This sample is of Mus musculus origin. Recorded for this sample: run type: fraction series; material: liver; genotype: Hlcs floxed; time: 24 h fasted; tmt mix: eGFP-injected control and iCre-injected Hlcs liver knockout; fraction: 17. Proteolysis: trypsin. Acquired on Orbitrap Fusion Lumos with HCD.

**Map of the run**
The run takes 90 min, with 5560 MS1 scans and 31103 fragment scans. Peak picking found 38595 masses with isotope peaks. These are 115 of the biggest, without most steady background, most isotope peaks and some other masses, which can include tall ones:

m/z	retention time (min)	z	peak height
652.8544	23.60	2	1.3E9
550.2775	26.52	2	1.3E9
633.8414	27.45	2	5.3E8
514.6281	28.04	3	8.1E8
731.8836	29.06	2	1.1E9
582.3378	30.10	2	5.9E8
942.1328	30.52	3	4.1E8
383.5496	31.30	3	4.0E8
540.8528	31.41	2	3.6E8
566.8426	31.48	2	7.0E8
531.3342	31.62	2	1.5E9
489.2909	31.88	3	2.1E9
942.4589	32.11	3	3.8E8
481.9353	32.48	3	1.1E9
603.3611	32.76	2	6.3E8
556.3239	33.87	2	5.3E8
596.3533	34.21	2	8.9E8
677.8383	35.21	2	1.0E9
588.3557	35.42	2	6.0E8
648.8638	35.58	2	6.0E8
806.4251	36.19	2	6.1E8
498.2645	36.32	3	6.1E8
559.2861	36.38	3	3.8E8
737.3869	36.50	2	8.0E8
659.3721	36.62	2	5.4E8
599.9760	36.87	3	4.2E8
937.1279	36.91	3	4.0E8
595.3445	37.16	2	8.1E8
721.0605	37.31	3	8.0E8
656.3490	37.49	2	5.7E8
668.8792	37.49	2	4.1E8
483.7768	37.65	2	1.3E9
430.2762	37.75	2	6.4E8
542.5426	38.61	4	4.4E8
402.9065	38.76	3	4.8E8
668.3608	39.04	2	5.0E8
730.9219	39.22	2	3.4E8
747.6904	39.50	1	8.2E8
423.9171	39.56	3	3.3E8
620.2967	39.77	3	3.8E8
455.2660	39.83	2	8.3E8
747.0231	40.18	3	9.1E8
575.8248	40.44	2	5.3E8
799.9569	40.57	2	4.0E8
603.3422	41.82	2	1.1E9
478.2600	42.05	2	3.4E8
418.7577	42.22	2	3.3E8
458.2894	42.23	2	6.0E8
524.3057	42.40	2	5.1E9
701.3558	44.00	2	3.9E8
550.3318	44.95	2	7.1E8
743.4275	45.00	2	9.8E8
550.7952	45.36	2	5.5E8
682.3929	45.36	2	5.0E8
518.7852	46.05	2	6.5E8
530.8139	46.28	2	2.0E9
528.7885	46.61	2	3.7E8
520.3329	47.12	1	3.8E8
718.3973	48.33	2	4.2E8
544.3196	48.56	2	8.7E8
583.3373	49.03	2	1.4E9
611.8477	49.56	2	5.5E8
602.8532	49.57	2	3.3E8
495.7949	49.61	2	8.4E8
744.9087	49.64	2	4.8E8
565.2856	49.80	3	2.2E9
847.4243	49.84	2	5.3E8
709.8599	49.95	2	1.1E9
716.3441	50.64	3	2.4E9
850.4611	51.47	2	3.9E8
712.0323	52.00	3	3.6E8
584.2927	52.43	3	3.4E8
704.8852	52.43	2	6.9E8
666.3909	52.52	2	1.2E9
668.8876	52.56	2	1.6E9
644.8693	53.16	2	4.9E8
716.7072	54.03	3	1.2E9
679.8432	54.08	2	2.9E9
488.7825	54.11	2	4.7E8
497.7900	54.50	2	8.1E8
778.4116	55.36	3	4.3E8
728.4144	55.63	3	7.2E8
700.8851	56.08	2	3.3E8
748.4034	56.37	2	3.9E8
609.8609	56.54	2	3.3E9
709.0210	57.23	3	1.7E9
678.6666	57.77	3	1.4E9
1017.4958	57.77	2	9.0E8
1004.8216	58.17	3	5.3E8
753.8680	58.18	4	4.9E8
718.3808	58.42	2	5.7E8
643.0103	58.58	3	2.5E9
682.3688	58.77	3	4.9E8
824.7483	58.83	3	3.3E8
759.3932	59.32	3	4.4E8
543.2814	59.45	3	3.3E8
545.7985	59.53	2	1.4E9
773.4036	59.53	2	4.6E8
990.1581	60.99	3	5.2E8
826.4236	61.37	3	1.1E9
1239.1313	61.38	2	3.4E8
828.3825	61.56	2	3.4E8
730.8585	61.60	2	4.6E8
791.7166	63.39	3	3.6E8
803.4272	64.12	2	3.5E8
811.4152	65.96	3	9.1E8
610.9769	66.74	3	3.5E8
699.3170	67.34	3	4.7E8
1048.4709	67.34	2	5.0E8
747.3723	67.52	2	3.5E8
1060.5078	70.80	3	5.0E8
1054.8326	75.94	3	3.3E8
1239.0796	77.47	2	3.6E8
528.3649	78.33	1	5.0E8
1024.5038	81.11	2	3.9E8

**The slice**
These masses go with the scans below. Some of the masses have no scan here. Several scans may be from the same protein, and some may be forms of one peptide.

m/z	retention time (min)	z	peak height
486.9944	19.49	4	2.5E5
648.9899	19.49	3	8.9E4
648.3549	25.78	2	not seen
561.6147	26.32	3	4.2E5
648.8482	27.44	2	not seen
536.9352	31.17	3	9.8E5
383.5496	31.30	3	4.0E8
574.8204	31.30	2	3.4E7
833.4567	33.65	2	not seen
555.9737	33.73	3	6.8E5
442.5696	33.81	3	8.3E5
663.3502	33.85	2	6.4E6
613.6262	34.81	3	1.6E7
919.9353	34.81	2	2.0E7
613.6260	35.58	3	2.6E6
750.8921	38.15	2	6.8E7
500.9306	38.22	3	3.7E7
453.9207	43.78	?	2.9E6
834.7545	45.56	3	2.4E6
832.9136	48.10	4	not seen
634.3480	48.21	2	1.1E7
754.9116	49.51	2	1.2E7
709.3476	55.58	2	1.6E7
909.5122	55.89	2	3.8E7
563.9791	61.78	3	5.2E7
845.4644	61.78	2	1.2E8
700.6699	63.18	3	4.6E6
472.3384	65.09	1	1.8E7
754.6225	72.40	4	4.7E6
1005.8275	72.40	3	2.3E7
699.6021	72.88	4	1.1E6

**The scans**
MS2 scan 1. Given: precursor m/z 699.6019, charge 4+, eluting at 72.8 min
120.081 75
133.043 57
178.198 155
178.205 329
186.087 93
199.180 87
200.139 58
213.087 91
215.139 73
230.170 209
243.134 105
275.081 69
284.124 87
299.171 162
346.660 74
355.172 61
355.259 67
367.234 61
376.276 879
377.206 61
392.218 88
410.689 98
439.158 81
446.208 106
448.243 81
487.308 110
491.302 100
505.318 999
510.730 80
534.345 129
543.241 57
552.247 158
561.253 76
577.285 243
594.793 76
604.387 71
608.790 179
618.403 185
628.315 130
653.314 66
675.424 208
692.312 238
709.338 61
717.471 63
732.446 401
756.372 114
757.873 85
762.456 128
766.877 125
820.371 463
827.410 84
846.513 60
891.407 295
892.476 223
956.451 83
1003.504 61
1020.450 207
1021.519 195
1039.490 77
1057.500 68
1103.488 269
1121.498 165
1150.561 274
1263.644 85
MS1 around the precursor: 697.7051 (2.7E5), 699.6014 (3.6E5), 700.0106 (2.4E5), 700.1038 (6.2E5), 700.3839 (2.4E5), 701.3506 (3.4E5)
Leading candidate: (+229.16)-M(+15.99)AEDQAETIANLIEEC(+57.02)GGLEK(+229.16) (prob. 99%)
Interpreted peaks: {"imm C(cam)": 133.043, "int(AN)": 186.087, "int(TI)": 215.139, "intact tag": 230.170, "int(IE)": 243.134, "int(C(+57.02)GG)": 275.081, "int(IAN)": 299.171, "y1": 376.276, "b1": 377.206, "b2": 448.243, "y2-H2O": 487.308, "y2": 505.318, "b3": 577.285, "y3": 618.403, "b4-CH4SO": 628.315, "y4": 675.424, "b4": 692.312, "y5": 732.446, "b5-CH4SO": 756.372, "b5": 820.371, "b6-CH4SO": 827.410, "b6": 891.407, "y6": 892.476, "b7-CH4SO": 956.451, "y7-H2O": 1003.504, "b7": 1020.450, "y7": 1021.519, "b8-CH4SO": 1057.500, "b8-H2O": 1103.488, "b8": 1121.498, "y8": 1150.561, "y9": 1263.644}

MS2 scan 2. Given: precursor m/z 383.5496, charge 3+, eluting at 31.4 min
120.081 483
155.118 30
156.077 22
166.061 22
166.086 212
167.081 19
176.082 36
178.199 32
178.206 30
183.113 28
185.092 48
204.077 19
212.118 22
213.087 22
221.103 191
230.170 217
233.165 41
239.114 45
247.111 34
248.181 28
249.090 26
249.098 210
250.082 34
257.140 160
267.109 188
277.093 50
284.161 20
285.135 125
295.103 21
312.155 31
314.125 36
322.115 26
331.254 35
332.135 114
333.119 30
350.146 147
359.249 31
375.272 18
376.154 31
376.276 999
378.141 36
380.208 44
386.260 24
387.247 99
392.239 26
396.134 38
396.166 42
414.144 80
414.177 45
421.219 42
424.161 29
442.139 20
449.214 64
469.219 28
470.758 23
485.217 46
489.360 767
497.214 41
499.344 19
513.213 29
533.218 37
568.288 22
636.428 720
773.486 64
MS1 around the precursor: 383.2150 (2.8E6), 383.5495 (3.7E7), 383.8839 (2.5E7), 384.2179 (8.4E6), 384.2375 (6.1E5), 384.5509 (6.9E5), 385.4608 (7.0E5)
Leading candidate: VM(+15.99)EHFIK(+229.16) (prob. 98%)
Interpreted peaks: {"imm F": 120.081, "b2-CH4SO": 183.113, "intact tag": 230.170, "int(EH-CO)": 239.114, "b2": 247.111, "int(EH-H2O)": 249.098, "int(HF-CO)": 257.140, "int(EH)": 267.109, "int(HF)": 285.135, "b3-CH4SO": 312.155, "y1-NH3": 359.249, "b3": 376.154, "y1": 376.276, "y4++": 387.247, "int(M(+15.99)EH-H2O)": 396.134, "int(EHF-H2O)": 396.166, "int(M(+15.99)EH)": 414.144, "int(EHF)": 414.177, "b4-CH4SO": 449.214, "a4": 485.217, "y2": 489.360, "b4": 513.213, "y3": 636.428, "y4": 773.486}

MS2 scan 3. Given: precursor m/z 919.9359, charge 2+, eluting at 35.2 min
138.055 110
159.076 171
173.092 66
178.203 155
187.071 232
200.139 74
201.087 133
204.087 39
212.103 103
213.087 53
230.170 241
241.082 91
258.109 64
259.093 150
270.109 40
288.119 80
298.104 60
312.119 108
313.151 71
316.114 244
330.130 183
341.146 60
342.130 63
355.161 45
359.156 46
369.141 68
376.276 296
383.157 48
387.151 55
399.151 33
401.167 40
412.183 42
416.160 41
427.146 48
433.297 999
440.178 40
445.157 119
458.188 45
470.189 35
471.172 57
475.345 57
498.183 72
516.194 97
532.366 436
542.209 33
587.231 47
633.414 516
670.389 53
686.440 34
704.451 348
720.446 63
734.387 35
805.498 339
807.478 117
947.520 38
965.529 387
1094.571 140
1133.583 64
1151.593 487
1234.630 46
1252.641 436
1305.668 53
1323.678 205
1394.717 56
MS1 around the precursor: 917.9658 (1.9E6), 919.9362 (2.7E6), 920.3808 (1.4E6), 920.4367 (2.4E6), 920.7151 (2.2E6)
Leading candidate: DAEEAATGEC(+57.02)TATVGK(+229.16) (prob. 99%)
Interpreted peaks: {"a2": 159.076, "int(AT)": 173.092, "b2": 187.071, "int(AE)": 201.087, "intact tag": 230.170, "int(EE-H2O)": 241.082, "int(EE)": 259.093, "a3": 288.119, "b3-H2O": 298.104, "int(AEE-H2O)": 312.119, "b3": 316.114, "int(AEE)": 330.130, "int(ATGE)": 359.156, "y1": 376.276, "int(AEEA)": 401.167, "b4-H2O": 427.146, "y2": 433.297, "b4": 445.157, "b5-H2O": 498.183, "b5": 516.194, "y3": 532.366, "b6": 587.231, "y4": 633.414, "y5-H2O": 686.440, "y5": 704.451, "y6": 805.498, "y7-H2O": 947.520, "y7": 965.529, "y8": 1094.571, "y9-H2O": 1133.583, "y9": 1151.593, "y10-H2O": 1234.630, "y10": 1252.641, "y11-H2O": 1305.668, "y11": 1323.678, "y12": 1394.717}

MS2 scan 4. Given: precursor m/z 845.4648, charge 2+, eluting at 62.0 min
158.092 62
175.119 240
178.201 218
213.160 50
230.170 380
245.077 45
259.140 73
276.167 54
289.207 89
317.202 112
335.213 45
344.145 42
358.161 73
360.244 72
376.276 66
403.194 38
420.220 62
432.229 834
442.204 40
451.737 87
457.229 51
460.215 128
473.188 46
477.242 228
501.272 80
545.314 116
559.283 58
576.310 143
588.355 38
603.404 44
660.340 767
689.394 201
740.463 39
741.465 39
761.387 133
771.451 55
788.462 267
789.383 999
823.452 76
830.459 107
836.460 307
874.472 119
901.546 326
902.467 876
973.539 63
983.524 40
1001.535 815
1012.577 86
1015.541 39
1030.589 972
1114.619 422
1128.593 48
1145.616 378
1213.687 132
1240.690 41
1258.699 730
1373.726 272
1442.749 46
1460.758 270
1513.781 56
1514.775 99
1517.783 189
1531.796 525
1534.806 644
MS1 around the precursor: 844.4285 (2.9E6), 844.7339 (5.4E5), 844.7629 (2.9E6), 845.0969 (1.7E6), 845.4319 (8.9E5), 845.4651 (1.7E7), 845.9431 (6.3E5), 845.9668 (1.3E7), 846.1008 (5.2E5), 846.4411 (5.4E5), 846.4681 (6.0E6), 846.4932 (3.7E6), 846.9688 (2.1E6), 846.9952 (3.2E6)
Leading candidate: (+229.16)-SDIDEIVLVGGSTR (prob. 99%)
Interpreted peaks: {"y1-NH3": 158.092, "y1": 175.119, "int(IV)": 213.160, "intact tag": 230.170, "int(DE)": 245.077, "y2-NH3": 259.140, "y2": 276.167, "a1": 289.207, "b1": 317.202, "int(DID)": 344.145, "int(IDE)": 358.161, "y4-NH3": 403.194, "y4": 420.220, "b2": 432.229, "int(DEIV)": 457.229, "y5-NH3": 460.215, "int(DIDE)": 473.188, "y5": 477.242, "b3": 545.314, "y6-NH3": 559.283, "y6": 576.310, "b4": 660.340, "y7": 689.394, "a5": 761.387, "y8": 788.462, "b5": 789.383, "precursor-H2O++": 836.460, "a6": 874.472, "y9": 901.546, "b6": 902.467, "a7": 973.539, "b7-H2O": 983.524, "b7": 1001.535, "y10-H2O": 1012.577, "y10": 1030.589, "b8": 1114.619, "y11-NH3": 1128.593, "y11": 1145.616, "b9": 1213.687, "y12-H2O": 1240.690, "y12": 1258.699, "y13": 1373.726}

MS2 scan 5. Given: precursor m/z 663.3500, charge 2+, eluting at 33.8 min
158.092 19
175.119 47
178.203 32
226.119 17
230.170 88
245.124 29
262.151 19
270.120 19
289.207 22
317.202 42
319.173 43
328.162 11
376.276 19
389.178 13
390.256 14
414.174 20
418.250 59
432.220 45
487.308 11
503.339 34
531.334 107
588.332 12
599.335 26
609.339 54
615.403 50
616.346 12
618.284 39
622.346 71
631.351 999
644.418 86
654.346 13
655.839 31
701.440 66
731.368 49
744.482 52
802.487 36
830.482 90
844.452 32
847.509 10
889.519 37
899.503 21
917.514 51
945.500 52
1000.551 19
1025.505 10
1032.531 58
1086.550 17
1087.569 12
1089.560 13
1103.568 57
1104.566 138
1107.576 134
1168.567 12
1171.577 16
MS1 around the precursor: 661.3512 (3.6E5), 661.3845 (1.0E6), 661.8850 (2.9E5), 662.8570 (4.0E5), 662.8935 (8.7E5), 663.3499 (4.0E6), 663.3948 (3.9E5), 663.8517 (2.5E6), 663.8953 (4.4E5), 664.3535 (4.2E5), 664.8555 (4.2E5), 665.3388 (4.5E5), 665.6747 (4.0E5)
Leading candidate: (+229.16)-STIIGESM(+15.99)SR (prob. 99%)
Interpreted peaks: {"y1-NH3": 158.092, "y1": 175.119, "intact tag": 230.170, "y2-NH3": 245.124, "y2": 262.151, "a1": 289.207, "b1": 317.202, "y7-H2O++": 389.178, "a2": 390.256, "b2": 418.250, "y4-CH4SO": 432.220, "a3": 503.339, "b3": 531.334, "y6-CH4SO": 618.284, "precursor-CH4SO++": 631.351, "b4": 644.418, "precursor-H2O++": 654.346, "b5": 701.440, "y7-CH4SO": 731.368, "a6": 802.487, "b6": 830.482, "y8-CH4SO": 844.452, "a7": 889.519, "b7-H2O": 899.503, "b7": 917.514, "y9-CH4SO": 945.500, "b8-CH4SO": 1000.551}

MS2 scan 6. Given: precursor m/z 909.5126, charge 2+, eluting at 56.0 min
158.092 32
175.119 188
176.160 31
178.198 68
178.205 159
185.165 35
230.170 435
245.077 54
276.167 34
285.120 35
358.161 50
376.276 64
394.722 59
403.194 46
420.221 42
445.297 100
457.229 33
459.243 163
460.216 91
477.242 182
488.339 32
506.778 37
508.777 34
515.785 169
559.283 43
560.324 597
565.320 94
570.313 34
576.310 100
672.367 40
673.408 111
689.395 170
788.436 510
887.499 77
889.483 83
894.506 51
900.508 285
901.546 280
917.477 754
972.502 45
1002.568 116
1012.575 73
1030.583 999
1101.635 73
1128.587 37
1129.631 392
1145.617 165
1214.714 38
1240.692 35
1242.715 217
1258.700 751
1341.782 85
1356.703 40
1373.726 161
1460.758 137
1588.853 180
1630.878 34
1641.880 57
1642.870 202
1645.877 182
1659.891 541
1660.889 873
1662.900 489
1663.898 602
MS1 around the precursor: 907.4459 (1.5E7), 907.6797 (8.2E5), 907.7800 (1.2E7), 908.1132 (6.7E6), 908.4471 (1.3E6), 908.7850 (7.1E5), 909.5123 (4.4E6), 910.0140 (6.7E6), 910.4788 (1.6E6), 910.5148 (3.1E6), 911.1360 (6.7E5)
Compared with scan 4, the neutral mass is about 128.10 Da heavier. Recurring here: scan 4's y5, y6, y7, y9, y10, y11, y12 and y13. Moved by the same mass: scan 4's b1 to 445.297 (b2 here), b2 to 560.324 (b3 here), b3 to 673.408 (b4 here), b4 to 788.436 (b5 here), b5 to 917.477 (b6 here).
Leading candidate: (+229.16)-KSDIDEIVLVGGSTR (prob. 80%); or K(+229.16)SDIDEIVLVGGSTR (prob. 20%)
The site of the modification is ambiguous.
Interpreted peaks (first sequence): {"y1-NH3": 158.092, "y1": 175.119, "intact tag": 230.170, "int(DE)": 245.077, "y2": 276.167, "int(IDE)": 358.161, "y4-NH3": 403.194, "y4": 420.221, "b2": 445.297, "int(DEIV)": 457.229, "y5-NH3": 460.216, "y5": 477.242, "b7-H2O++": 506.778, "b7++": 515.785, "y6-NH3": 559.283, "b3": 560.324, "b8++": 565.320, "y6": 576.310, "y7-NH3": 672.367, "b4": 673.408, "y7": 689.395, "b5": 788.436, "a6": 889.483, "precursor-H2O++": 900.508, "y9": 901.546, "b6": 917.477, "y10-H2O": 1012.575, "y10": 1030.583, "a8": 1101.635, "y11-NH3": 1128.587, "b8": 1129.631, "y11": 1145.617, "a9": 1214.714, "y12-H2O": 1240.692, "b9": 1242.715, "y12": 1258.700, "b10": 1341.782, "y13-NH3": 1356.703, "y13": 1373.726, "y14": 1460.758}

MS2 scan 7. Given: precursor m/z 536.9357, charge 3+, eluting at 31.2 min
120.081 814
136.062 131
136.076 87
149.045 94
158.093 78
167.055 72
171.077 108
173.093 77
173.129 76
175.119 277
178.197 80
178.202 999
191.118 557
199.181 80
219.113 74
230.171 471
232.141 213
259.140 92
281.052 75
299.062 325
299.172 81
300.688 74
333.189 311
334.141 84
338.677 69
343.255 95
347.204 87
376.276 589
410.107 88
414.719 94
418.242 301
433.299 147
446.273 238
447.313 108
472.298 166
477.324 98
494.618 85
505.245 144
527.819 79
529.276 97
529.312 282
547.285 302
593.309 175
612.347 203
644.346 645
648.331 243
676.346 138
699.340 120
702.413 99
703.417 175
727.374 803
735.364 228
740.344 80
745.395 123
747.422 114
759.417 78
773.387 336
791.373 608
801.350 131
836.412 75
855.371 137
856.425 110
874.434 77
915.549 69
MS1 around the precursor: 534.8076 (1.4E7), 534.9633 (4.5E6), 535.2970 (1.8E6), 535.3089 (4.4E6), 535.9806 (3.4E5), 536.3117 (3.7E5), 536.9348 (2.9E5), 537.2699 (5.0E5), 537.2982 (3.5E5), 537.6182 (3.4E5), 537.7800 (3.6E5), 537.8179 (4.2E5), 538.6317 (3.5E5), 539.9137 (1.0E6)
Leading candidate: (+229.16)-IEGDETSTEAATR (prob. 99%)
Interpreted peaks: {"y1-NH3": 158.093, "y1": 175.119, "intact tag": 230.171, "y2-NH3": 259.140, "b1": 343.255, "y3": 347.204, "y4": 418.242, "b2": 472.298, "y5-H2O": 529.276, "y5": 547.285, "b4": 644.346, "y6": 648.331, "y7": 735.364, "a5": 745.395, "b5": 773.387, "y8": 836.412, "b6-H2O": 856.425, "b6": 874.434}

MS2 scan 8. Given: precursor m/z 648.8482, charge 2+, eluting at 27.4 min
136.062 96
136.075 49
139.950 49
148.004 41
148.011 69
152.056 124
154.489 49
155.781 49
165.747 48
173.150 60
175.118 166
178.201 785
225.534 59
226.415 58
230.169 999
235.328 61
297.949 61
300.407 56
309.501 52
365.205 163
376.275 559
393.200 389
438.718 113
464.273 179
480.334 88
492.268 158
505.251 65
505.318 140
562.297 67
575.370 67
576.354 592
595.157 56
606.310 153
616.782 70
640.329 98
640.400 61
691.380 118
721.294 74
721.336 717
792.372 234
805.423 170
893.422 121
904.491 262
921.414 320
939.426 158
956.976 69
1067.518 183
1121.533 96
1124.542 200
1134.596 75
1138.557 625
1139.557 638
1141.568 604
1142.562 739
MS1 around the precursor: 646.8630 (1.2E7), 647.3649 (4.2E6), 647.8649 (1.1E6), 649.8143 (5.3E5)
Leading candidate: (+229.16)-M(+31.99)VNDAEK(+229.16) (prob. 90%)
Interpreted peaks: {"intact tag": 230.169, "a1": 365.205, "y1": 376.275, "b1": 393.200, "a2": 464.273, "b2": 492.268, "y2": 505.318, "y3": 576.354, "b3": 606.310, "precursor-NH3++": 640.329, "y4": 691.380, "b4": 721.336, "b5": 792.372, "y5": 805.423, "a6": 893.422, "y6": 904.491, "b6": 921.414}

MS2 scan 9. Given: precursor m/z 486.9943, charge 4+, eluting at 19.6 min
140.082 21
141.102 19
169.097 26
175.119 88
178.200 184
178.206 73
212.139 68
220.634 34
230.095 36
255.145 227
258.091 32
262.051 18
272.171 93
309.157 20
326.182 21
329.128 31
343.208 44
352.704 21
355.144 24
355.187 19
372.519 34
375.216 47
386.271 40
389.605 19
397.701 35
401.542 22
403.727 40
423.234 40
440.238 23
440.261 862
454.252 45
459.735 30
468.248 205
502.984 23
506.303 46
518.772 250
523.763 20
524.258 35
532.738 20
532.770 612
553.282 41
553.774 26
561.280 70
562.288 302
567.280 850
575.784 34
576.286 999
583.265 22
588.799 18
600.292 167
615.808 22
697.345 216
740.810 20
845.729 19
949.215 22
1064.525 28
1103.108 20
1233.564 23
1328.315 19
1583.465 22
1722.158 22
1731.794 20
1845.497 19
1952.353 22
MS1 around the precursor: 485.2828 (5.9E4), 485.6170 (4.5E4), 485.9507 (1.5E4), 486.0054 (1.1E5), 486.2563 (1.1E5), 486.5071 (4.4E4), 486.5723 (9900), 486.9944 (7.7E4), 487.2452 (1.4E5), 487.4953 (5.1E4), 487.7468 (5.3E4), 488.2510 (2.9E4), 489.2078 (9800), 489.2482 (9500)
Leading candidate: (+229.16)-RHPEGEESPPC(+57.02)PAPR (prob. 99%)
Interpreted peaks: {"int(PA-CO)": 141.102, "int(PA)": 169.097, "y1": 175.119, "y4++": 220.634, "int(PC(+57.02)-CO)": 230.095, "y2-NH3": 255.145, "int(PC(+57.02))": 258.091, "y2": 272.171, "y3-NH3": 326.182, "int(C(+57.02)PA)": 329.128, "y3": 343.208, "int(PPC(+57.02))": 355.144, "b4++": 375.216, "b1": 386.271, "y7++": 397.701, "b5++": 403.727, "y4-NH3": 423.234, "y4": 440.261, "b6-NH3++": 459.735, "b6++": 468.248, "b2-NH3": 506.303, "b7-H2O++": 523.763, "b7-NH3++": 524.258, "b7++": 532.770, "b8-H2O++": 567.280, "b8++": 576.286, "y5-NH3": 583.265, "y5": 600.292, "b9-H2O++": 615.808, "y6": 697.345, "b7": 1064.525}

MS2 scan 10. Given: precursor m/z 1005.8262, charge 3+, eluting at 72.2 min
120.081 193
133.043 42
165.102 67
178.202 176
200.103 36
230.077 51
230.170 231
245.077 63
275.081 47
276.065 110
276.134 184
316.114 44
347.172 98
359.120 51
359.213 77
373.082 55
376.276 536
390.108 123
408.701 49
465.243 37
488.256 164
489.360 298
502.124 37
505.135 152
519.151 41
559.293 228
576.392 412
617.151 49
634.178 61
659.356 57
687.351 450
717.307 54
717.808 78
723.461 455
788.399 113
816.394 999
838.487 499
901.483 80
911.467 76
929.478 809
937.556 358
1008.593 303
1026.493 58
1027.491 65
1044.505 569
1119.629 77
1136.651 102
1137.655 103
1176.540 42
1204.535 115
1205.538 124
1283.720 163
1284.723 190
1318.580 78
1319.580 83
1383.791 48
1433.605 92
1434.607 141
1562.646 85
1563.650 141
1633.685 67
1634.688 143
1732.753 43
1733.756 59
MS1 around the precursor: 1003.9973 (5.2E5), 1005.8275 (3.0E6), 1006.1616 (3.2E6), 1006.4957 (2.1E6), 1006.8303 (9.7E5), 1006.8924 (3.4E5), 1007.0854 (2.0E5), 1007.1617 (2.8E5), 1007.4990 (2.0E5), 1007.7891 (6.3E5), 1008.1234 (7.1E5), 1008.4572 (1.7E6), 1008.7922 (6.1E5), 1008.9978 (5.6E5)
Leading candidate: (+229.16)-EEAQEIDC(+57.02)NDEAVFQAVDFSLK(+229.16) (prob. 99%)
Interpreted peaks: {"imm F": 120.081, "imm C(cam)": 133.043, "int(AQ)": 200.103, "int(ND)": 230.077, "intact tag": 230.170, "int(DE)": 245.077, "int(C(+57.02)N)": 275.081, "int(DC(+57.02))": 276.065, "int(FQ)": 276.134, "int(DEA)": 316.114, "int(FQA)": 347.172, "int(NDE)": 359.120, "b1": 359.213, "y1": 376.276, "int(DC(+57.02)N)": 390.108, "b2": 488.256, "y2": 489.360, "int(DC(+57.02)ND)": 505.135, "int(C(+57.02)NDE)": 519.151, "b3": 559.293, "y3": 576.392, "a4": 659.356, "b4": 687.351, "y4": 723.461, "a5": 788.399, "b5": 816.394, "y5": 838.487, "a6": 901.483, "b6-H2O": 911.467, "b6": 929.478, "y6": 937.556, "y7": 1008.593, "b7-H2O": 1026.493, "b7-H2O isotope": 1027.491, "b7": 1044.505, "y8-NH3": 1119.629, "y8": 1136.651, "y8 isotope": 1137.655, "a8": 1176.540, "b8": 1204.535, "b8 isotope": 1205.538, "y9": 1283.720, "y9 isotope": 1284.723, "b9": 1318.580, "b9 isotope": 1319.580, "b10": 1433.605, "b10 isotope": 1434.607, "b11": 1562.646, "b11 isotope": 1563.650, "b12": 1633.685, "b13": 1732.753, "b13 isotope": 1733.756}

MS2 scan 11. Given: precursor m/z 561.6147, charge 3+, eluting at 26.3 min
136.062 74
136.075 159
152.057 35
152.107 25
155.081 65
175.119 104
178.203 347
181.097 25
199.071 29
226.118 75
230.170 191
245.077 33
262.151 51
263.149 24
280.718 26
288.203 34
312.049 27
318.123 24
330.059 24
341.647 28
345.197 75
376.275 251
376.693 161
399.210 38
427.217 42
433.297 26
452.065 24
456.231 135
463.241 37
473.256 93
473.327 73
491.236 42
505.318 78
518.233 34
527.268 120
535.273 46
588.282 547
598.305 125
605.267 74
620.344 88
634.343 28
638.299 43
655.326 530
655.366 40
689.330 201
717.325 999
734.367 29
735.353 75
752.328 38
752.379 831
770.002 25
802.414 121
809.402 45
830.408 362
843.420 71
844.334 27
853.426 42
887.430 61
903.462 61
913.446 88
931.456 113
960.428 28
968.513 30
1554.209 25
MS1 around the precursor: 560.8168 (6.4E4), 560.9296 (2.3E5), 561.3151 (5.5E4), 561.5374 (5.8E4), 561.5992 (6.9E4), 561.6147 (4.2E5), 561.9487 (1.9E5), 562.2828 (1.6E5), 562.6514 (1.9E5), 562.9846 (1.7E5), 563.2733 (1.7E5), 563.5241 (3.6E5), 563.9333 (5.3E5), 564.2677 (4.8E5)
Leading candidate: (+229.16)-DQDELTPGAAGHSR (prob. 99%)
Interpreted peaks: {"int(PG)": 155.081, "y1": 175.119, "int(PGA)": 226.118, "intact tag": 230.170, "int(DE)": 245.077, "y2": 262.151, "b1": 345.197, "y8++": 376.693, "y3": 399.210, "y9++": 427.217, "y4": 456.231, "b2": 473.256, "int(PGAAGH)": 491.236, "y5": 527.268, "b3": 588.282, "y6": 598.305, "y7-NH3": 638.299, "y7": 655.326, "a4": 689.330, "b4": 717.325, "y8-H2O": 734.367, "y8-NH3": 735.353, "y8": 752.379, "a5": 802.414, "b5": 830.408, "y9": 853.426, "a6": 903.462, "b6-H2O": 913.446, "b6": 931.456}

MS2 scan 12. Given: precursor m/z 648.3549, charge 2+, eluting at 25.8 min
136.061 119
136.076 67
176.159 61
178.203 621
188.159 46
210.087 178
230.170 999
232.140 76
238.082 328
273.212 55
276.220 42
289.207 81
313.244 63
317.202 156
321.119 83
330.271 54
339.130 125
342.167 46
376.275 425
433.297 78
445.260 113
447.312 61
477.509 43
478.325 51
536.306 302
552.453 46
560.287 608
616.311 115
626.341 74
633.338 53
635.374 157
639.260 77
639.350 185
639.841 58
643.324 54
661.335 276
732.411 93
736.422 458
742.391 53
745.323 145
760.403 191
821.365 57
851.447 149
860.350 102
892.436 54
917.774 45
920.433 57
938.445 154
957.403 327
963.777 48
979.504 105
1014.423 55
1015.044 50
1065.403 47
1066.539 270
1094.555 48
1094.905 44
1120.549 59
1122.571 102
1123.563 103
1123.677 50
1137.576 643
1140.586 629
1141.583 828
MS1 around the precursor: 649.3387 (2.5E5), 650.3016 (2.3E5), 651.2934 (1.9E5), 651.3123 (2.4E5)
Leading candidate: (+229.16)-SQDTVC(+57.02)K(+229.16) (prob. 99%)
Interpreted peaks: {"intact tag": 230.170, "a1": 289.207, "b1": 317.202, "y1": 376.275, "b2": 445.260, "y2": 536.306, "b3": 560.287, "a4": 633.338, "y3": 635.374, "precursor-H2O++": 639.350, "precursor-NH3++": 639.841, "b4-H2O": 643.324, "b4": 661.335, "a5": 732.411, "y4": 736.422, "b5-H2O": 742.391, "b5": 760.403, "y5": 851.447, "a6": 892.436, "b6": 920.433, "y6": 979.504}

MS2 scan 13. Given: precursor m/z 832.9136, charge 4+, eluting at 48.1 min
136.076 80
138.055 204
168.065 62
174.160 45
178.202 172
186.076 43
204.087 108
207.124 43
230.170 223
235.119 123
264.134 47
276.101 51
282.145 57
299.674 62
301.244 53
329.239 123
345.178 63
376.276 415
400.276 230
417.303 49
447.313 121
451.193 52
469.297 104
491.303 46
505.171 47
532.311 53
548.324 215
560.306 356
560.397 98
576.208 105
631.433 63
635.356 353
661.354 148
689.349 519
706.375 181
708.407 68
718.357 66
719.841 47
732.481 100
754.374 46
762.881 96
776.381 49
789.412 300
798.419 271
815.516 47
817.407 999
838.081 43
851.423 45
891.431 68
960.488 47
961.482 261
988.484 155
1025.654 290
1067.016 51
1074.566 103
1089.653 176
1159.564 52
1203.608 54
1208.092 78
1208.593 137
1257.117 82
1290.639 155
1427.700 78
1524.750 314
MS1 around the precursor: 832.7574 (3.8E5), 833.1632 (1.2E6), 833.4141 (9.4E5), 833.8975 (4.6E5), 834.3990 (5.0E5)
Leading candidate: (+229.16)-VAC(+57.02)EQPPSVENGVAHPHSEIYYSGDK(+229.16) (prob. 99%)
Interpreted peaks: {"imm Y": 136.076, "int(HP-CO)": 207.124, "intact tag": 230.170, "int(HP)": 235.119, "int(PPS-H2O)": 264.134, "int(PPS)": 282.145, "a1": 301.244, "b1": 329.239, "y1": 376.276, "b2": 400.276, "int(PHSE)": 451.193, "y2": 491.303, "a3": 532.311, "y3": 548.324, "b3": 560.306, "y4": 635.356, "a4": 661.354, "b4": 689.349, "y11++": 762.881, "a5": 789.412, "y5": 798.419, "b5": 817.407, "y21+++": 838.081, "y6": 961.482, "y7": 1074.566, "y19++": 1159.564, "y8": 1203.608, "y20++": 1208.092, "y20++ isotope": 1208.593, "b21-H2O++": 1257.117, "y9": 1290.639, "y10": 1427.700, "y11": 1524.750}

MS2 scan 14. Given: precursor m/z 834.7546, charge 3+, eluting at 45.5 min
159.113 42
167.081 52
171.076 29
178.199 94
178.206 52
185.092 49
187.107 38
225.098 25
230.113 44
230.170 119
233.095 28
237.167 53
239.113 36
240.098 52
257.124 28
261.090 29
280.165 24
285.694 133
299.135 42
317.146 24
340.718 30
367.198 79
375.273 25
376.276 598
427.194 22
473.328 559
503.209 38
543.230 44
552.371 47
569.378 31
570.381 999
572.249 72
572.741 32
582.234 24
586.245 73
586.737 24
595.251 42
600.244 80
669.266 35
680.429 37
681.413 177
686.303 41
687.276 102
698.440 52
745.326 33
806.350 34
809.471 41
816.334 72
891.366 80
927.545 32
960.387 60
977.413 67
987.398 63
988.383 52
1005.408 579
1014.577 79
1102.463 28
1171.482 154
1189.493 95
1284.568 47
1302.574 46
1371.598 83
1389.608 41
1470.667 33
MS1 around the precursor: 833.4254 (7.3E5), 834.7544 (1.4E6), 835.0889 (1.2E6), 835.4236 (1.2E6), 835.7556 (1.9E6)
Leading candidate: METTHSFGNPSISVSTQQPPK(+229.16) (prob. 99%)
Interpreted peaks: {"int(SV-CO)": 159.113, "int(PS-H2O)": 167.081, "int(PS)": 185.092, "int(SV)": 187.107, "int(HS)": 225.098, "int(TQ)": 230.113, "intact tag": 230.170, "a2": 233.095, "y2++": 237.167, "int(TH)": 239.113, "int(QQ)": 257.124, "b2": 261.090, "y3++": 285.694, "int(NPS)": 299.135, "int(STQ)": 317.146, "y1": 376.276, "int(TTHS)": 427.194, "y2": 473.328, "b9++": 503.209, "y3-H2O": 552.371, "y3": 570.381, "a5": 572.249, "b5-H2O": 582.234, "b11-H2O++": 586.245, "b11-NH3++": 586.737, "b11++": 595.251, "b5": 600.244, "b6-H2O": 669.266, "y4-H2O": 680.429, "y4-NH3": 681.413, "b13-H2O++": 686.303, "b6": 687.276, "y4": 698.440, "y5-NH3": 809.471, "b7-H2O": 816.334, "b8": 891.366, "y6": 927.545, "a9": 977.413, "b9-H2O": 987.398, "b9-NH3": 988.383, "b9": 1005.408, "y7": 1014.577, "b10": 1102.463, "b11-H2O": 1171.482, "b11": 1189.493, "b12-H2O": 1284.568, "b12": 1302.574, "b13-H2O": 1371.598, "b13": 1389.608, "b14-H2O": 1470.667}

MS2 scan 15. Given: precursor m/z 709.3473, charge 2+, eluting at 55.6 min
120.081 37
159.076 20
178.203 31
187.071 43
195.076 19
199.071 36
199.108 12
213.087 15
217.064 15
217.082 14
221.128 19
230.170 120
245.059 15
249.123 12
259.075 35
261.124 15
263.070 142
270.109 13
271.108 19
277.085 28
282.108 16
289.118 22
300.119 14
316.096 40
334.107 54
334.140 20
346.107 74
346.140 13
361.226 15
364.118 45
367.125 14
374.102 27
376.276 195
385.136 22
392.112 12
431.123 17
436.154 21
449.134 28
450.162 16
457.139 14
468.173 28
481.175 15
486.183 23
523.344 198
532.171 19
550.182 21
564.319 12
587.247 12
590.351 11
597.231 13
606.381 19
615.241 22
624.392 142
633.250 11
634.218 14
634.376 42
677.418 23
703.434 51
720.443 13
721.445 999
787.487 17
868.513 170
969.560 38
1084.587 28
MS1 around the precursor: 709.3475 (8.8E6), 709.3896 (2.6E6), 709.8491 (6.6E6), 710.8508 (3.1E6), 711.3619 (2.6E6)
Leading candidate: GEM(+15.99)DTFPTFK(+229.16) (prob. 99%)
Interpreted peaks: {"imm F": 120.081, "a2": 159.076, "b2": 187.071, "int(DT-H2O)": 199.071, "int(PT)": 199.108, "int(DT)": 217.082, "int(TF-CO)": 221.128, "intact tag": 230.170, "int(TF)": 249.123, "int(EM(+15.99)-H2O)": 259.075, "int(M(+15.99)D)": 263.070, "b3-CH4SO": 270.109, "int(EM(+15.99))": 277.085, "b3-H2O": 316.096, "b3": 334.107, "int(M(+15.99)DT-H2O)": 346.107, "int(M(+15.99)DT)": 364.118, "int(EM(+15.99)D-H2O)": 374.102, "y1": 376.276, "b4-CH4SO": 385.136, "int(EM(+15.99)D)": 392.112, "b4-H2O": 431.123, "b4": 449.134, "b5-CH4SO": 486.183, "y2": 523.344, "b5-H2O": 532.171, "b5": 550.182, "y3-H2O": 606.381, "y3": 624.392, "b6-CH4SO": 633.250, "y4-H2O": 703.434, "y4": 721.445, "y5": 868.513, "y6": 969.560, "y7": 1084.587}

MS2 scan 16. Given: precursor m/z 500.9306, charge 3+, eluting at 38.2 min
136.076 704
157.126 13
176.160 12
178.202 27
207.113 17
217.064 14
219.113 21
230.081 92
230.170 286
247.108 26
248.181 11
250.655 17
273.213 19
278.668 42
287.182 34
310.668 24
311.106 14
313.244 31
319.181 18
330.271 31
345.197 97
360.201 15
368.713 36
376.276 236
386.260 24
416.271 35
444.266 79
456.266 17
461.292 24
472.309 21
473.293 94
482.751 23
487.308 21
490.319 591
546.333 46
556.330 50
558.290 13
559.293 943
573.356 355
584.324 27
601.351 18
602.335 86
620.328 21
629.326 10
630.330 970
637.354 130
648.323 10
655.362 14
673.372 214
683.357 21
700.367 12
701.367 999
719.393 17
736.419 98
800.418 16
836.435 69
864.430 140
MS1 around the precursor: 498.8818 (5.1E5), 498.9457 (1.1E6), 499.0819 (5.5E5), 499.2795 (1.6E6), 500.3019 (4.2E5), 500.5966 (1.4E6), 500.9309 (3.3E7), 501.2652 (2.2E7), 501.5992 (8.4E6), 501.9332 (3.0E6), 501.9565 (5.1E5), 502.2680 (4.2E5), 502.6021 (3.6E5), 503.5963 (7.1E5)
Leading candidate: (+229.16)-DVDAAYM(+15.99)NK(+229.16) (prob. 99%)
Interpreted peaks: {"imm Y": 136.076, "intact tag": 230.170, "y3-CH4SO++": 287.182, "y3-NH3++": 310.668, "int(YM(+15.99))": 311.106, "y3++": 319.181, "b1": 345.197, "y1": 376.276, "a2": 416.271, "b2": 444.266, "y2-H2O": 472.309, "y2-NH3": 473.293, "y2": 490.319, "b3": 559.293, "y3-CH4SO": 573.356, "a4": 602.335, "y3-NH3": 620.328, "b4": 630.330, "y3": 637.354, "a5": 673.372, "b5-H2O": 683.357, "b5": 701.367, "y4-CH4SO": 736.419, "y4": 800.418, "a6": 836.435, "b6": 864.430}

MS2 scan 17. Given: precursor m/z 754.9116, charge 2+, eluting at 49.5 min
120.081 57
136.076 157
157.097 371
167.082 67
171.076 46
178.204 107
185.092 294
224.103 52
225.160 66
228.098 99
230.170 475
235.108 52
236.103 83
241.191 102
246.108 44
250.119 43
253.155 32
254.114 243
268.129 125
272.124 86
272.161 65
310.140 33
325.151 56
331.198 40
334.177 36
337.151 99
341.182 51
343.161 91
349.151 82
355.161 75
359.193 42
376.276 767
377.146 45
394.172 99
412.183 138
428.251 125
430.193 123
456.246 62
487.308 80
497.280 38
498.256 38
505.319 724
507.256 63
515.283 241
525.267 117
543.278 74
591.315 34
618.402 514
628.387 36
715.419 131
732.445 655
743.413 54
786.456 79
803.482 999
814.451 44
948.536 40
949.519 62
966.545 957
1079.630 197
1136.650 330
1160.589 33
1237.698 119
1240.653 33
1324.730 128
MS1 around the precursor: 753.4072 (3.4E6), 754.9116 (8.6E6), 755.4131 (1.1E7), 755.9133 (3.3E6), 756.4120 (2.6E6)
Leading candidate: SPSTGLYANLEK(+229.16) (prob. 99%)
Interpreted peaks: {"imm Y": 136.076, "a2": 157.097, "b2-H2O": 167.082, "b2": 185.092, "int(STG-H2O)": 228.098, "intact tag": 230.170, "int(YA)": 235.108, "int(STG)": 246.108, "b3-H2O": 254.114, "b3": 272.124, "int(TGL)": 272.161, "int(GLY)": 334.177, "int(PSTG)": 343.161, "int(YAN)": 349.151, "b4-H2O": 355.161, "int(STGL)": 359.193, "y1": 376.276, "b5-H2O": 412.183, "b5": 430.193, "int(PSTGL)": 456.246, "y2-H2O": 487.308, "y2": 505.319, "a6": 515.283, "b6-H2O": 525.267, "b6": 543.278, "y3": 618.402, "y4-NH3": 715.419, "y4": 732.445, "y5-NH3": 786.456, "y5": 803.482, "y6-H2O": 948.536, "y6-NH3": 949.519, "y6": 966.545, "y7": 1079.630, "y8": 1136.650, "y9": 1237.698, "y10": 1324.730}

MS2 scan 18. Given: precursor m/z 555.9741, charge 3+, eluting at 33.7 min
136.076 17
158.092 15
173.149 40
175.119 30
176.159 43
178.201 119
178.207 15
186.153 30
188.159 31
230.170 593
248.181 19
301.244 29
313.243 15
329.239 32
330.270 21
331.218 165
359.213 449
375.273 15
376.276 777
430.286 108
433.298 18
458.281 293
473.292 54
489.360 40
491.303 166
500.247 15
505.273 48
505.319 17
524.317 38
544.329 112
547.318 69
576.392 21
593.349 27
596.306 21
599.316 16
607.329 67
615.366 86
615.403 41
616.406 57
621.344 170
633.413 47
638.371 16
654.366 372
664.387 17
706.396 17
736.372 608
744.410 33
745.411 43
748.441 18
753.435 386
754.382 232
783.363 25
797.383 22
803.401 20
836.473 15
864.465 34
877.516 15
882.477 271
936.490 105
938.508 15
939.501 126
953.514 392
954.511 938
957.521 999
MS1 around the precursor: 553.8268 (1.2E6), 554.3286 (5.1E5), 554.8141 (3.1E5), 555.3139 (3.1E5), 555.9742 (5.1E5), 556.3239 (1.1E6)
Leading candidate: (+229.16)-ATAAAESSDGSIK(+229.16) (prob. 85%); or other (prob. 15%)
Interpreted peaks: {"intact tag": 230.170, "y1": 376.276, "b3": 473.292, "y2": 489.360, "b4": 544.329, "y3": 576.392, "b5": 615.366, "y4-H2O": 615.403, "y4": 633.413, "b6": 744.410, "y5": 748.441}

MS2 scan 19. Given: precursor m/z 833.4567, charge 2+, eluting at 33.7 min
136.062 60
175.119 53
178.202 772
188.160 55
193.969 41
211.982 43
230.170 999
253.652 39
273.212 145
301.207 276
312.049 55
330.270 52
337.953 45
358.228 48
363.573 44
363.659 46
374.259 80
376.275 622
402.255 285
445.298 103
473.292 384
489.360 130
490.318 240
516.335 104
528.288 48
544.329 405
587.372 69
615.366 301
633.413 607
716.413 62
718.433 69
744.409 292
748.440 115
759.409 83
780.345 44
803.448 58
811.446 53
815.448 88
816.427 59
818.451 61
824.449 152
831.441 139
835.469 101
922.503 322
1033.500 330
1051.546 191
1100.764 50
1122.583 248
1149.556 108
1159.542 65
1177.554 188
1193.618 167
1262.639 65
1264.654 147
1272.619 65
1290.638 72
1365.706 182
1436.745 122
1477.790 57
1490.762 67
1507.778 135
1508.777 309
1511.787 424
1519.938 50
The same neutral mass as scan 18, in a different charge state and at about the same time. Recurring here: that scan's b3, b4, b5, b6, y1, y2, y4 and y5.
Leading candidate: (+229.16)-ATAAAESSDGSIK(+229.16) (prob. 99%)
Interpreted peaks: {"intact tag": 230.170, "a1": 273.212, "b1": 301.207, "a2": 374.259, "y1": 376.275, "b2": 402.255, "a3": 445.298, "b3": 473.292, "y2": 489.360, "a4": 516.335, "b4": 544.329, "a5": 587.372, "b5": 615.366, "y4": 633.413, "a6": 716.413, "b6": 744.409, "y5": 748.440, "a7": 803.448, "y6-NH3": 818.451, "precursor-H2O++": 824.449, "b7": 831.441, "y6": 835.469, "y7": 922.503, "b9": 1033.500, "y8": 1051.546, "y9": 1122.583, "a11": 1149.556, "b11-H2O": 1159.542, "b11": 1177.554, "y10": 1193.618, "a12": 1262.639, "y11": 1264.654, "b12-H2O": 1272.619, "b12": 1290.638, "y12": 1365.706}

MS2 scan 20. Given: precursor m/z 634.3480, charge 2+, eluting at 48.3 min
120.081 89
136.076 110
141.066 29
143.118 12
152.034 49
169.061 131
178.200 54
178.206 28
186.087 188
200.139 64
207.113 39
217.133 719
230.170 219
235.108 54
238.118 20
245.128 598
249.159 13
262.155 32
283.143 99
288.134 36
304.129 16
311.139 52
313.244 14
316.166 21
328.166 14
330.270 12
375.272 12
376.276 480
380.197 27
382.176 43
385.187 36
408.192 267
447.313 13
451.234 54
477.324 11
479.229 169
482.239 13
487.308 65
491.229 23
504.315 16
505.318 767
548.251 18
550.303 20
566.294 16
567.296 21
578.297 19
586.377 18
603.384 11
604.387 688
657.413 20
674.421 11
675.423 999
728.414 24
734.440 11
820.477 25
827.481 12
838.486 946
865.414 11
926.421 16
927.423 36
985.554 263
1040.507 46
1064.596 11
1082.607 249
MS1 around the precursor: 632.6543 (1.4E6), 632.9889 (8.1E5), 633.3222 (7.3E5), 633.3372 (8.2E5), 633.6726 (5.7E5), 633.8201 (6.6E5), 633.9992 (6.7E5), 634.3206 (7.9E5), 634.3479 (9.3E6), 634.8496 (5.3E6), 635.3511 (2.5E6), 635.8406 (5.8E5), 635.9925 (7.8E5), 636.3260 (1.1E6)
Leading candidate: GQPFYAVEK(+229.16) (prob. 99%)
Interpreted peaks: {"imm F": 120.081, "imm Y": 136.076, "b2-NH3": 169.061, "b2": 186.087, "int(YA-CO)": 207.113, "int(PF-CO)": 217.133, "intact tag": 230.170, "int(YA)": 235.108, "int(PF)": 245.128, "b3": 283.143, "int(FY)": 311.139, "y1": 376.276, "int(FYA)": 382.176, "int(PFY)": 408.192, "int(PFYA)": 479.229, "y2-H2O": 487.308, "y2": 505.318, "int(PFYAV)": 578.297, "y3-H2O": 586.377, "y3": 604.387, "y4-H2O": 657.413, "y4": 675.423, "y5-H2O": 820.477, "y5": 838.486, "y6": 985.554, "y7-H2O": 1064.596, "y7": 1082.607}

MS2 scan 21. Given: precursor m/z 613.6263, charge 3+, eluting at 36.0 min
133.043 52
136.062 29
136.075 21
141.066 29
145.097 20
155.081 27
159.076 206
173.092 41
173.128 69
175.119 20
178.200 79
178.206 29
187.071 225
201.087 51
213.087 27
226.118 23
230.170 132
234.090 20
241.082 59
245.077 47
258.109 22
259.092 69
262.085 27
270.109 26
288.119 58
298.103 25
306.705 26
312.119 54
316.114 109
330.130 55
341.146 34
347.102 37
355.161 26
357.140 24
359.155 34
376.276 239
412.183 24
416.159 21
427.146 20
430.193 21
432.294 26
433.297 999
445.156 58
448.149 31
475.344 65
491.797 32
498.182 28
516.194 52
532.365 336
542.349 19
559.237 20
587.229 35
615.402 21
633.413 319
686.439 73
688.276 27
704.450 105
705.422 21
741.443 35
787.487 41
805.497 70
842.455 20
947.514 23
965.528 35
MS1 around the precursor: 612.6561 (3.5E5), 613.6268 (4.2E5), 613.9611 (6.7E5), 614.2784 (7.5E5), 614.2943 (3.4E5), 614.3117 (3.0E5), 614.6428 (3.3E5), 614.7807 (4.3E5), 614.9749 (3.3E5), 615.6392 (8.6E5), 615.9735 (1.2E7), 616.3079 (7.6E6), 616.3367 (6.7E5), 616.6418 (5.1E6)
The same neutral mass as scan 3, at another charge. Recurring here: that scan's b6, y1, y2, y3, y4, y5, y6 and y7.
Leading candidate: DAEEAATGEC(+57.02)TATVGK(+229.16) (prob. 99%)
Interpreted peaks: {"imm C(cam)": 133.043, "int(AT-CO)": 145.097, "int(AT-H2O)": 155.081, "a2": 159.076, "int(AT)": 173.092, "b2": 187.071, "int(AE)": 201.087, "intact tag": 230.170, "int(C(+57.02)T-CO)": 234.090, "int(EE-H2O)": 241.082, "int(EE)": 259.092, "int(C(+57.02)T)": 262.085, "a3": 288.119, "b3-H2O": 298.103, "int(AEE-H2O)": 312.119, "b3": 316.114, "int(AEE)": 330.130, "int(GEC(+57.02))": 347.102, "int(ATGE)": 359.155, "y1": 376.276, "b4-H2O": 427.146, "y2": 433.297, "b4": 445.156, "int(TGEC(+57.02))": 448.149, "b5-H2O": 498.182, "b5": 516.194, "y3": 532.365, "a6": 559.237, "b6": 587.229, "y4-H2O": 615.402, "y4": 633.413, "y5-H2O": 686.439, "b7": 688.276, "y5": 704.450, "y6-H2O": 787.487, "y6": 805.497, "y7-H2O": 947.514, "y7": 965.528}

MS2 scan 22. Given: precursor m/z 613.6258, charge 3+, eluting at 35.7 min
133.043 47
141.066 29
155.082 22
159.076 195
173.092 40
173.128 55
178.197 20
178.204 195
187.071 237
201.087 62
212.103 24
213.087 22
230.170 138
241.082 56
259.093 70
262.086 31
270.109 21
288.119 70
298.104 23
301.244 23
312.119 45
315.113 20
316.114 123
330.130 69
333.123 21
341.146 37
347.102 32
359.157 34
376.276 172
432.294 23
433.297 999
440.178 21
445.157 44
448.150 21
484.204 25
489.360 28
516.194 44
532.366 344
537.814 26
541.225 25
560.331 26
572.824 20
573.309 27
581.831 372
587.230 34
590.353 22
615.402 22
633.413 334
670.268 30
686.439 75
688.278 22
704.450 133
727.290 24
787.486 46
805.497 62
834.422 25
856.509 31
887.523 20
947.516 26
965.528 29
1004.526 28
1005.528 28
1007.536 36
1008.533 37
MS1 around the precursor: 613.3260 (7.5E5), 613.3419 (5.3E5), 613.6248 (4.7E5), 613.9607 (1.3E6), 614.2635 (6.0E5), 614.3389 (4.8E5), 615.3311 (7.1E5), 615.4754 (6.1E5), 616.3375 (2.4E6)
Same precursor as scan 21 and at about the same time. Recurring here: that scan's b7, y1, y2, y3, y4, y5, y6 and y7.
Leading candidate: DAEEAATGEC(+57.02)TATVGK(+229.16) (prob. 99%)
Interpreted peaks: {"imm C(cam)": 133.043, "int(AT-H2O)": 155.082, "a2": 159.076, "int(AT)": 173.092, "b2": 187.071, "int(AE)": 201.087, "intact tag": 230.170, "int(EE-H2O)": 241.082, "int(EE)": 259.093, "int(C(+57.02)T)": 262.086, "a3": 288.119, "b3-H2O": 298.104, "int(AEE-H2O)": 312.119, "int(C(+57.02)TA-H2O)": 315.113, "b3": 316.114, "int(AEE)": 330.130, "int(C(+57.02)TA)": 333.123, "int(GEC(+57.02))": 347.102, "int(ATGE)": 359.157, "y1": 376.276, "y2": 433.297, "b4": 445.157, "int(TGEC(+57.02))": 448.150, "b5": 516.194, "y3": 532.366, "b6": 587.230, "y4-H2O": 615.402, "y4": 633.413, "b7-H2O": 670.268, "y5-H2O": 686.439, "b7": 688.278, "y5": 704.450, "b8-H2O": 727.290, "y6-H2O": 787.486, "y6": 805.497, "y7-H2O": 947.516, "y7": 965.528}

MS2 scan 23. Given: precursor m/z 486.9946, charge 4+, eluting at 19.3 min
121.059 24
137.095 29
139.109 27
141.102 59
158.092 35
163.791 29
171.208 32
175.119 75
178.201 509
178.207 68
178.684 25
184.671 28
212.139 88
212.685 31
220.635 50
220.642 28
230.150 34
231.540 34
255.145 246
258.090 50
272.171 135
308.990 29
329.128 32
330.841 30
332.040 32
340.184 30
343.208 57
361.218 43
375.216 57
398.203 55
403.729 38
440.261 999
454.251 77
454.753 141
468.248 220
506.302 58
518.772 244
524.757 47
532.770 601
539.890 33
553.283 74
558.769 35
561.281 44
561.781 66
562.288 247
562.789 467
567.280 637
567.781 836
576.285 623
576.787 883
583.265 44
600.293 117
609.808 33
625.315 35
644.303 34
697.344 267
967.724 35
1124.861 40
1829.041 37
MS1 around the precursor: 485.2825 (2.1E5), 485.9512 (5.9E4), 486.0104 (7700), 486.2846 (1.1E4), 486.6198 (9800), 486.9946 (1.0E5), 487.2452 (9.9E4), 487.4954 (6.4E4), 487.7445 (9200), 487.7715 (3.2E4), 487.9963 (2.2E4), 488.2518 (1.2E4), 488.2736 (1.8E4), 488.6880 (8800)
Same precursor as scan 9 and at about the same time. The peaks in common include that scan's b8++, y1, y2, y3, y4, y4++, y5 and y6.
Leading candidate: (+229.16)-RHPEGEESPPC(+57.02)PAPR (prob. 99%)
Interpreted peaks: {"y1-NH3": 158.092, "y1": 175.119, "y4++": 220.635, "y2-NH3": 255.145, "int(PC(+57.02))": 258.090, "y2": 272.171, "int(C(+57.02)PA)": 329.128, "y3": 343.208, "b4++": 375.216, "b5++": 403.729, "y4": 440.261, "b6++": 468.248, "b2-NH3": 506.302, "b7++": 532.770, "b8-H2O++": 567.280, "b8-H2O++ isotope": 567.781, "b8++": 576.285, "b8++ isotope": 576.787, "y5-NH3": 583.265, "y5": 600.293, "y6": 697.344}

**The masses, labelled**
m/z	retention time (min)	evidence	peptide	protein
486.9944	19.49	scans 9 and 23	(+229.16)-RHPEGEESPPC(+57.02)PAPR	Ltbr
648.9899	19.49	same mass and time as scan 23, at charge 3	(+229.16)-RHPEGEESPPC(+57.02)PAPR	Ltbr
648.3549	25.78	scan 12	(+229.16)-SQDTVC(+57.02)K(+229.16)	Ltbr
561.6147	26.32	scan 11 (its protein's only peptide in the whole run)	(+229.16)-DQDELTPGAAGHSR	Safb2 (rests on one peptide)
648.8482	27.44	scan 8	(+229.16)-M(+31.99)VNDAEK(+229.16)	Hspa5
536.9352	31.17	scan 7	(+229.16)-IEGDETSTEAATR	Polr2h
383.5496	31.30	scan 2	VM(+15.99)EHFIK(+229.16)	Hspa5
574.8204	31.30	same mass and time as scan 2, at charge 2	VM(+15.99)EHFIK(+229.16)	Hspa5
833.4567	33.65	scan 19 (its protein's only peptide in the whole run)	(+229.16)-ATAAAESSDGSIK(+229.16)	Kalrn (rests on one peptide)
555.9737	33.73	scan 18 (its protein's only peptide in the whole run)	(+229.16)-ATAAAESSDGSIK(+229.16)	Kalrn (rests on one peptide)
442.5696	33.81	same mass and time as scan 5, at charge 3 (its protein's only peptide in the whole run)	(+229.16)-STIIGESM(+15.99)SR	Rars1 (rests on one peptide)
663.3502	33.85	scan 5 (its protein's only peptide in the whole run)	(+229.16)-STIIGESM(+15.99)SR	Rars1 (rests on one peptide)
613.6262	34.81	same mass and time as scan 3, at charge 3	DAEEAATGEC(+57.02)TATVGK(+229.16)	Kng1
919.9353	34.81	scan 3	DAEEAATGEC(+57.02)TATVGK(+229.16)	Kng1
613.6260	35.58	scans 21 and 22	DAEEAATGEC(+57.02)TATVGK(+229.16)	Kng1
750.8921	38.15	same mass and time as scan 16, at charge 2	(+229.16)-DVDAAYM(+15.99)NK(+229.16)	Krt5 (or a close relative), a contaminant
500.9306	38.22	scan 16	(+229.16)-DVDAAYM(+15.99)NK(+229.16)	Krt5 (or a close relative), a contaminant
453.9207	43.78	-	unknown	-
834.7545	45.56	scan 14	METTHSFGNPSISVSTQQPPK(+229.16)	Lpp
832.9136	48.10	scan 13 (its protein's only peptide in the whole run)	(+229.16)-VAC(+57.02)EQPPSVENGVAHPHSEIYYSGDK(+229.16)	F13b (rests on one peptide)
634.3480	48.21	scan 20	GQPFYAVEK(+229.16)	Lpp
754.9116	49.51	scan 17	SPSTGLYANLEK(+229.16)	Sirt2
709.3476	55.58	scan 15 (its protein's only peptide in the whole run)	GEM(+15.99)DTFPTFK(+229.16)	Atp5pf (rests on one peptide)
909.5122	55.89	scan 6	(+229.16)-KSDIDEIVLVGGSTR (site uncertain)	Hspa5
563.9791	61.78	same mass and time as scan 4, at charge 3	(+229.16)-SDIDEIVLVGGSTR	Hspa5
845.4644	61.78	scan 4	(+229.16)-SDIDEIVLVGGSTR	Hspa5
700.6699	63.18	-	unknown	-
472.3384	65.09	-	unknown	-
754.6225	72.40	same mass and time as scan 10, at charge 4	(+229.16)-EEAQEIDC(+57.02)NDEAVFQAVDFSLK(+229.16)	Kng1
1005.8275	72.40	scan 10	(+229.16)-EEAQEIDC(+57.02)NDEAVFQAVDFSLK(+229.16)	Kng1
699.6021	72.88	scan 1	(+229.16)-M(+15.99)AEDQAETIANLIEEC(+57.02)GGLEK(+229.16)	Kpna4

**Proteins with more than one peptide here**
- Scans 2, 4, 6 and 8: 4 peptides of Endoplasmic reticulum chaperone BiP (Hspa5, P20029). These scans cover residues 263-269, 354-368 and 542-548 of its 655 residues.
- Scans 3, 10, 21 and 22: 2 peptides of Kininogen-1 (Kng1, O08677). These scans cover residues 21-42 and 98-113 of its 661 residues.
- Scans 9, 12 and 23: 2 peptides of Tumor necrosis factor receptor superfamily member 3 (Ltbr, P50284). These scans cover residues 75-81 and 260-274 of its 415 residues.
- Scans 14 and 20: 2 peptides of Lipoma-preferred partner homolog (Lpp, Q8BFW7). These scans cover residues 23-43 and 454-462 of its 613 residues.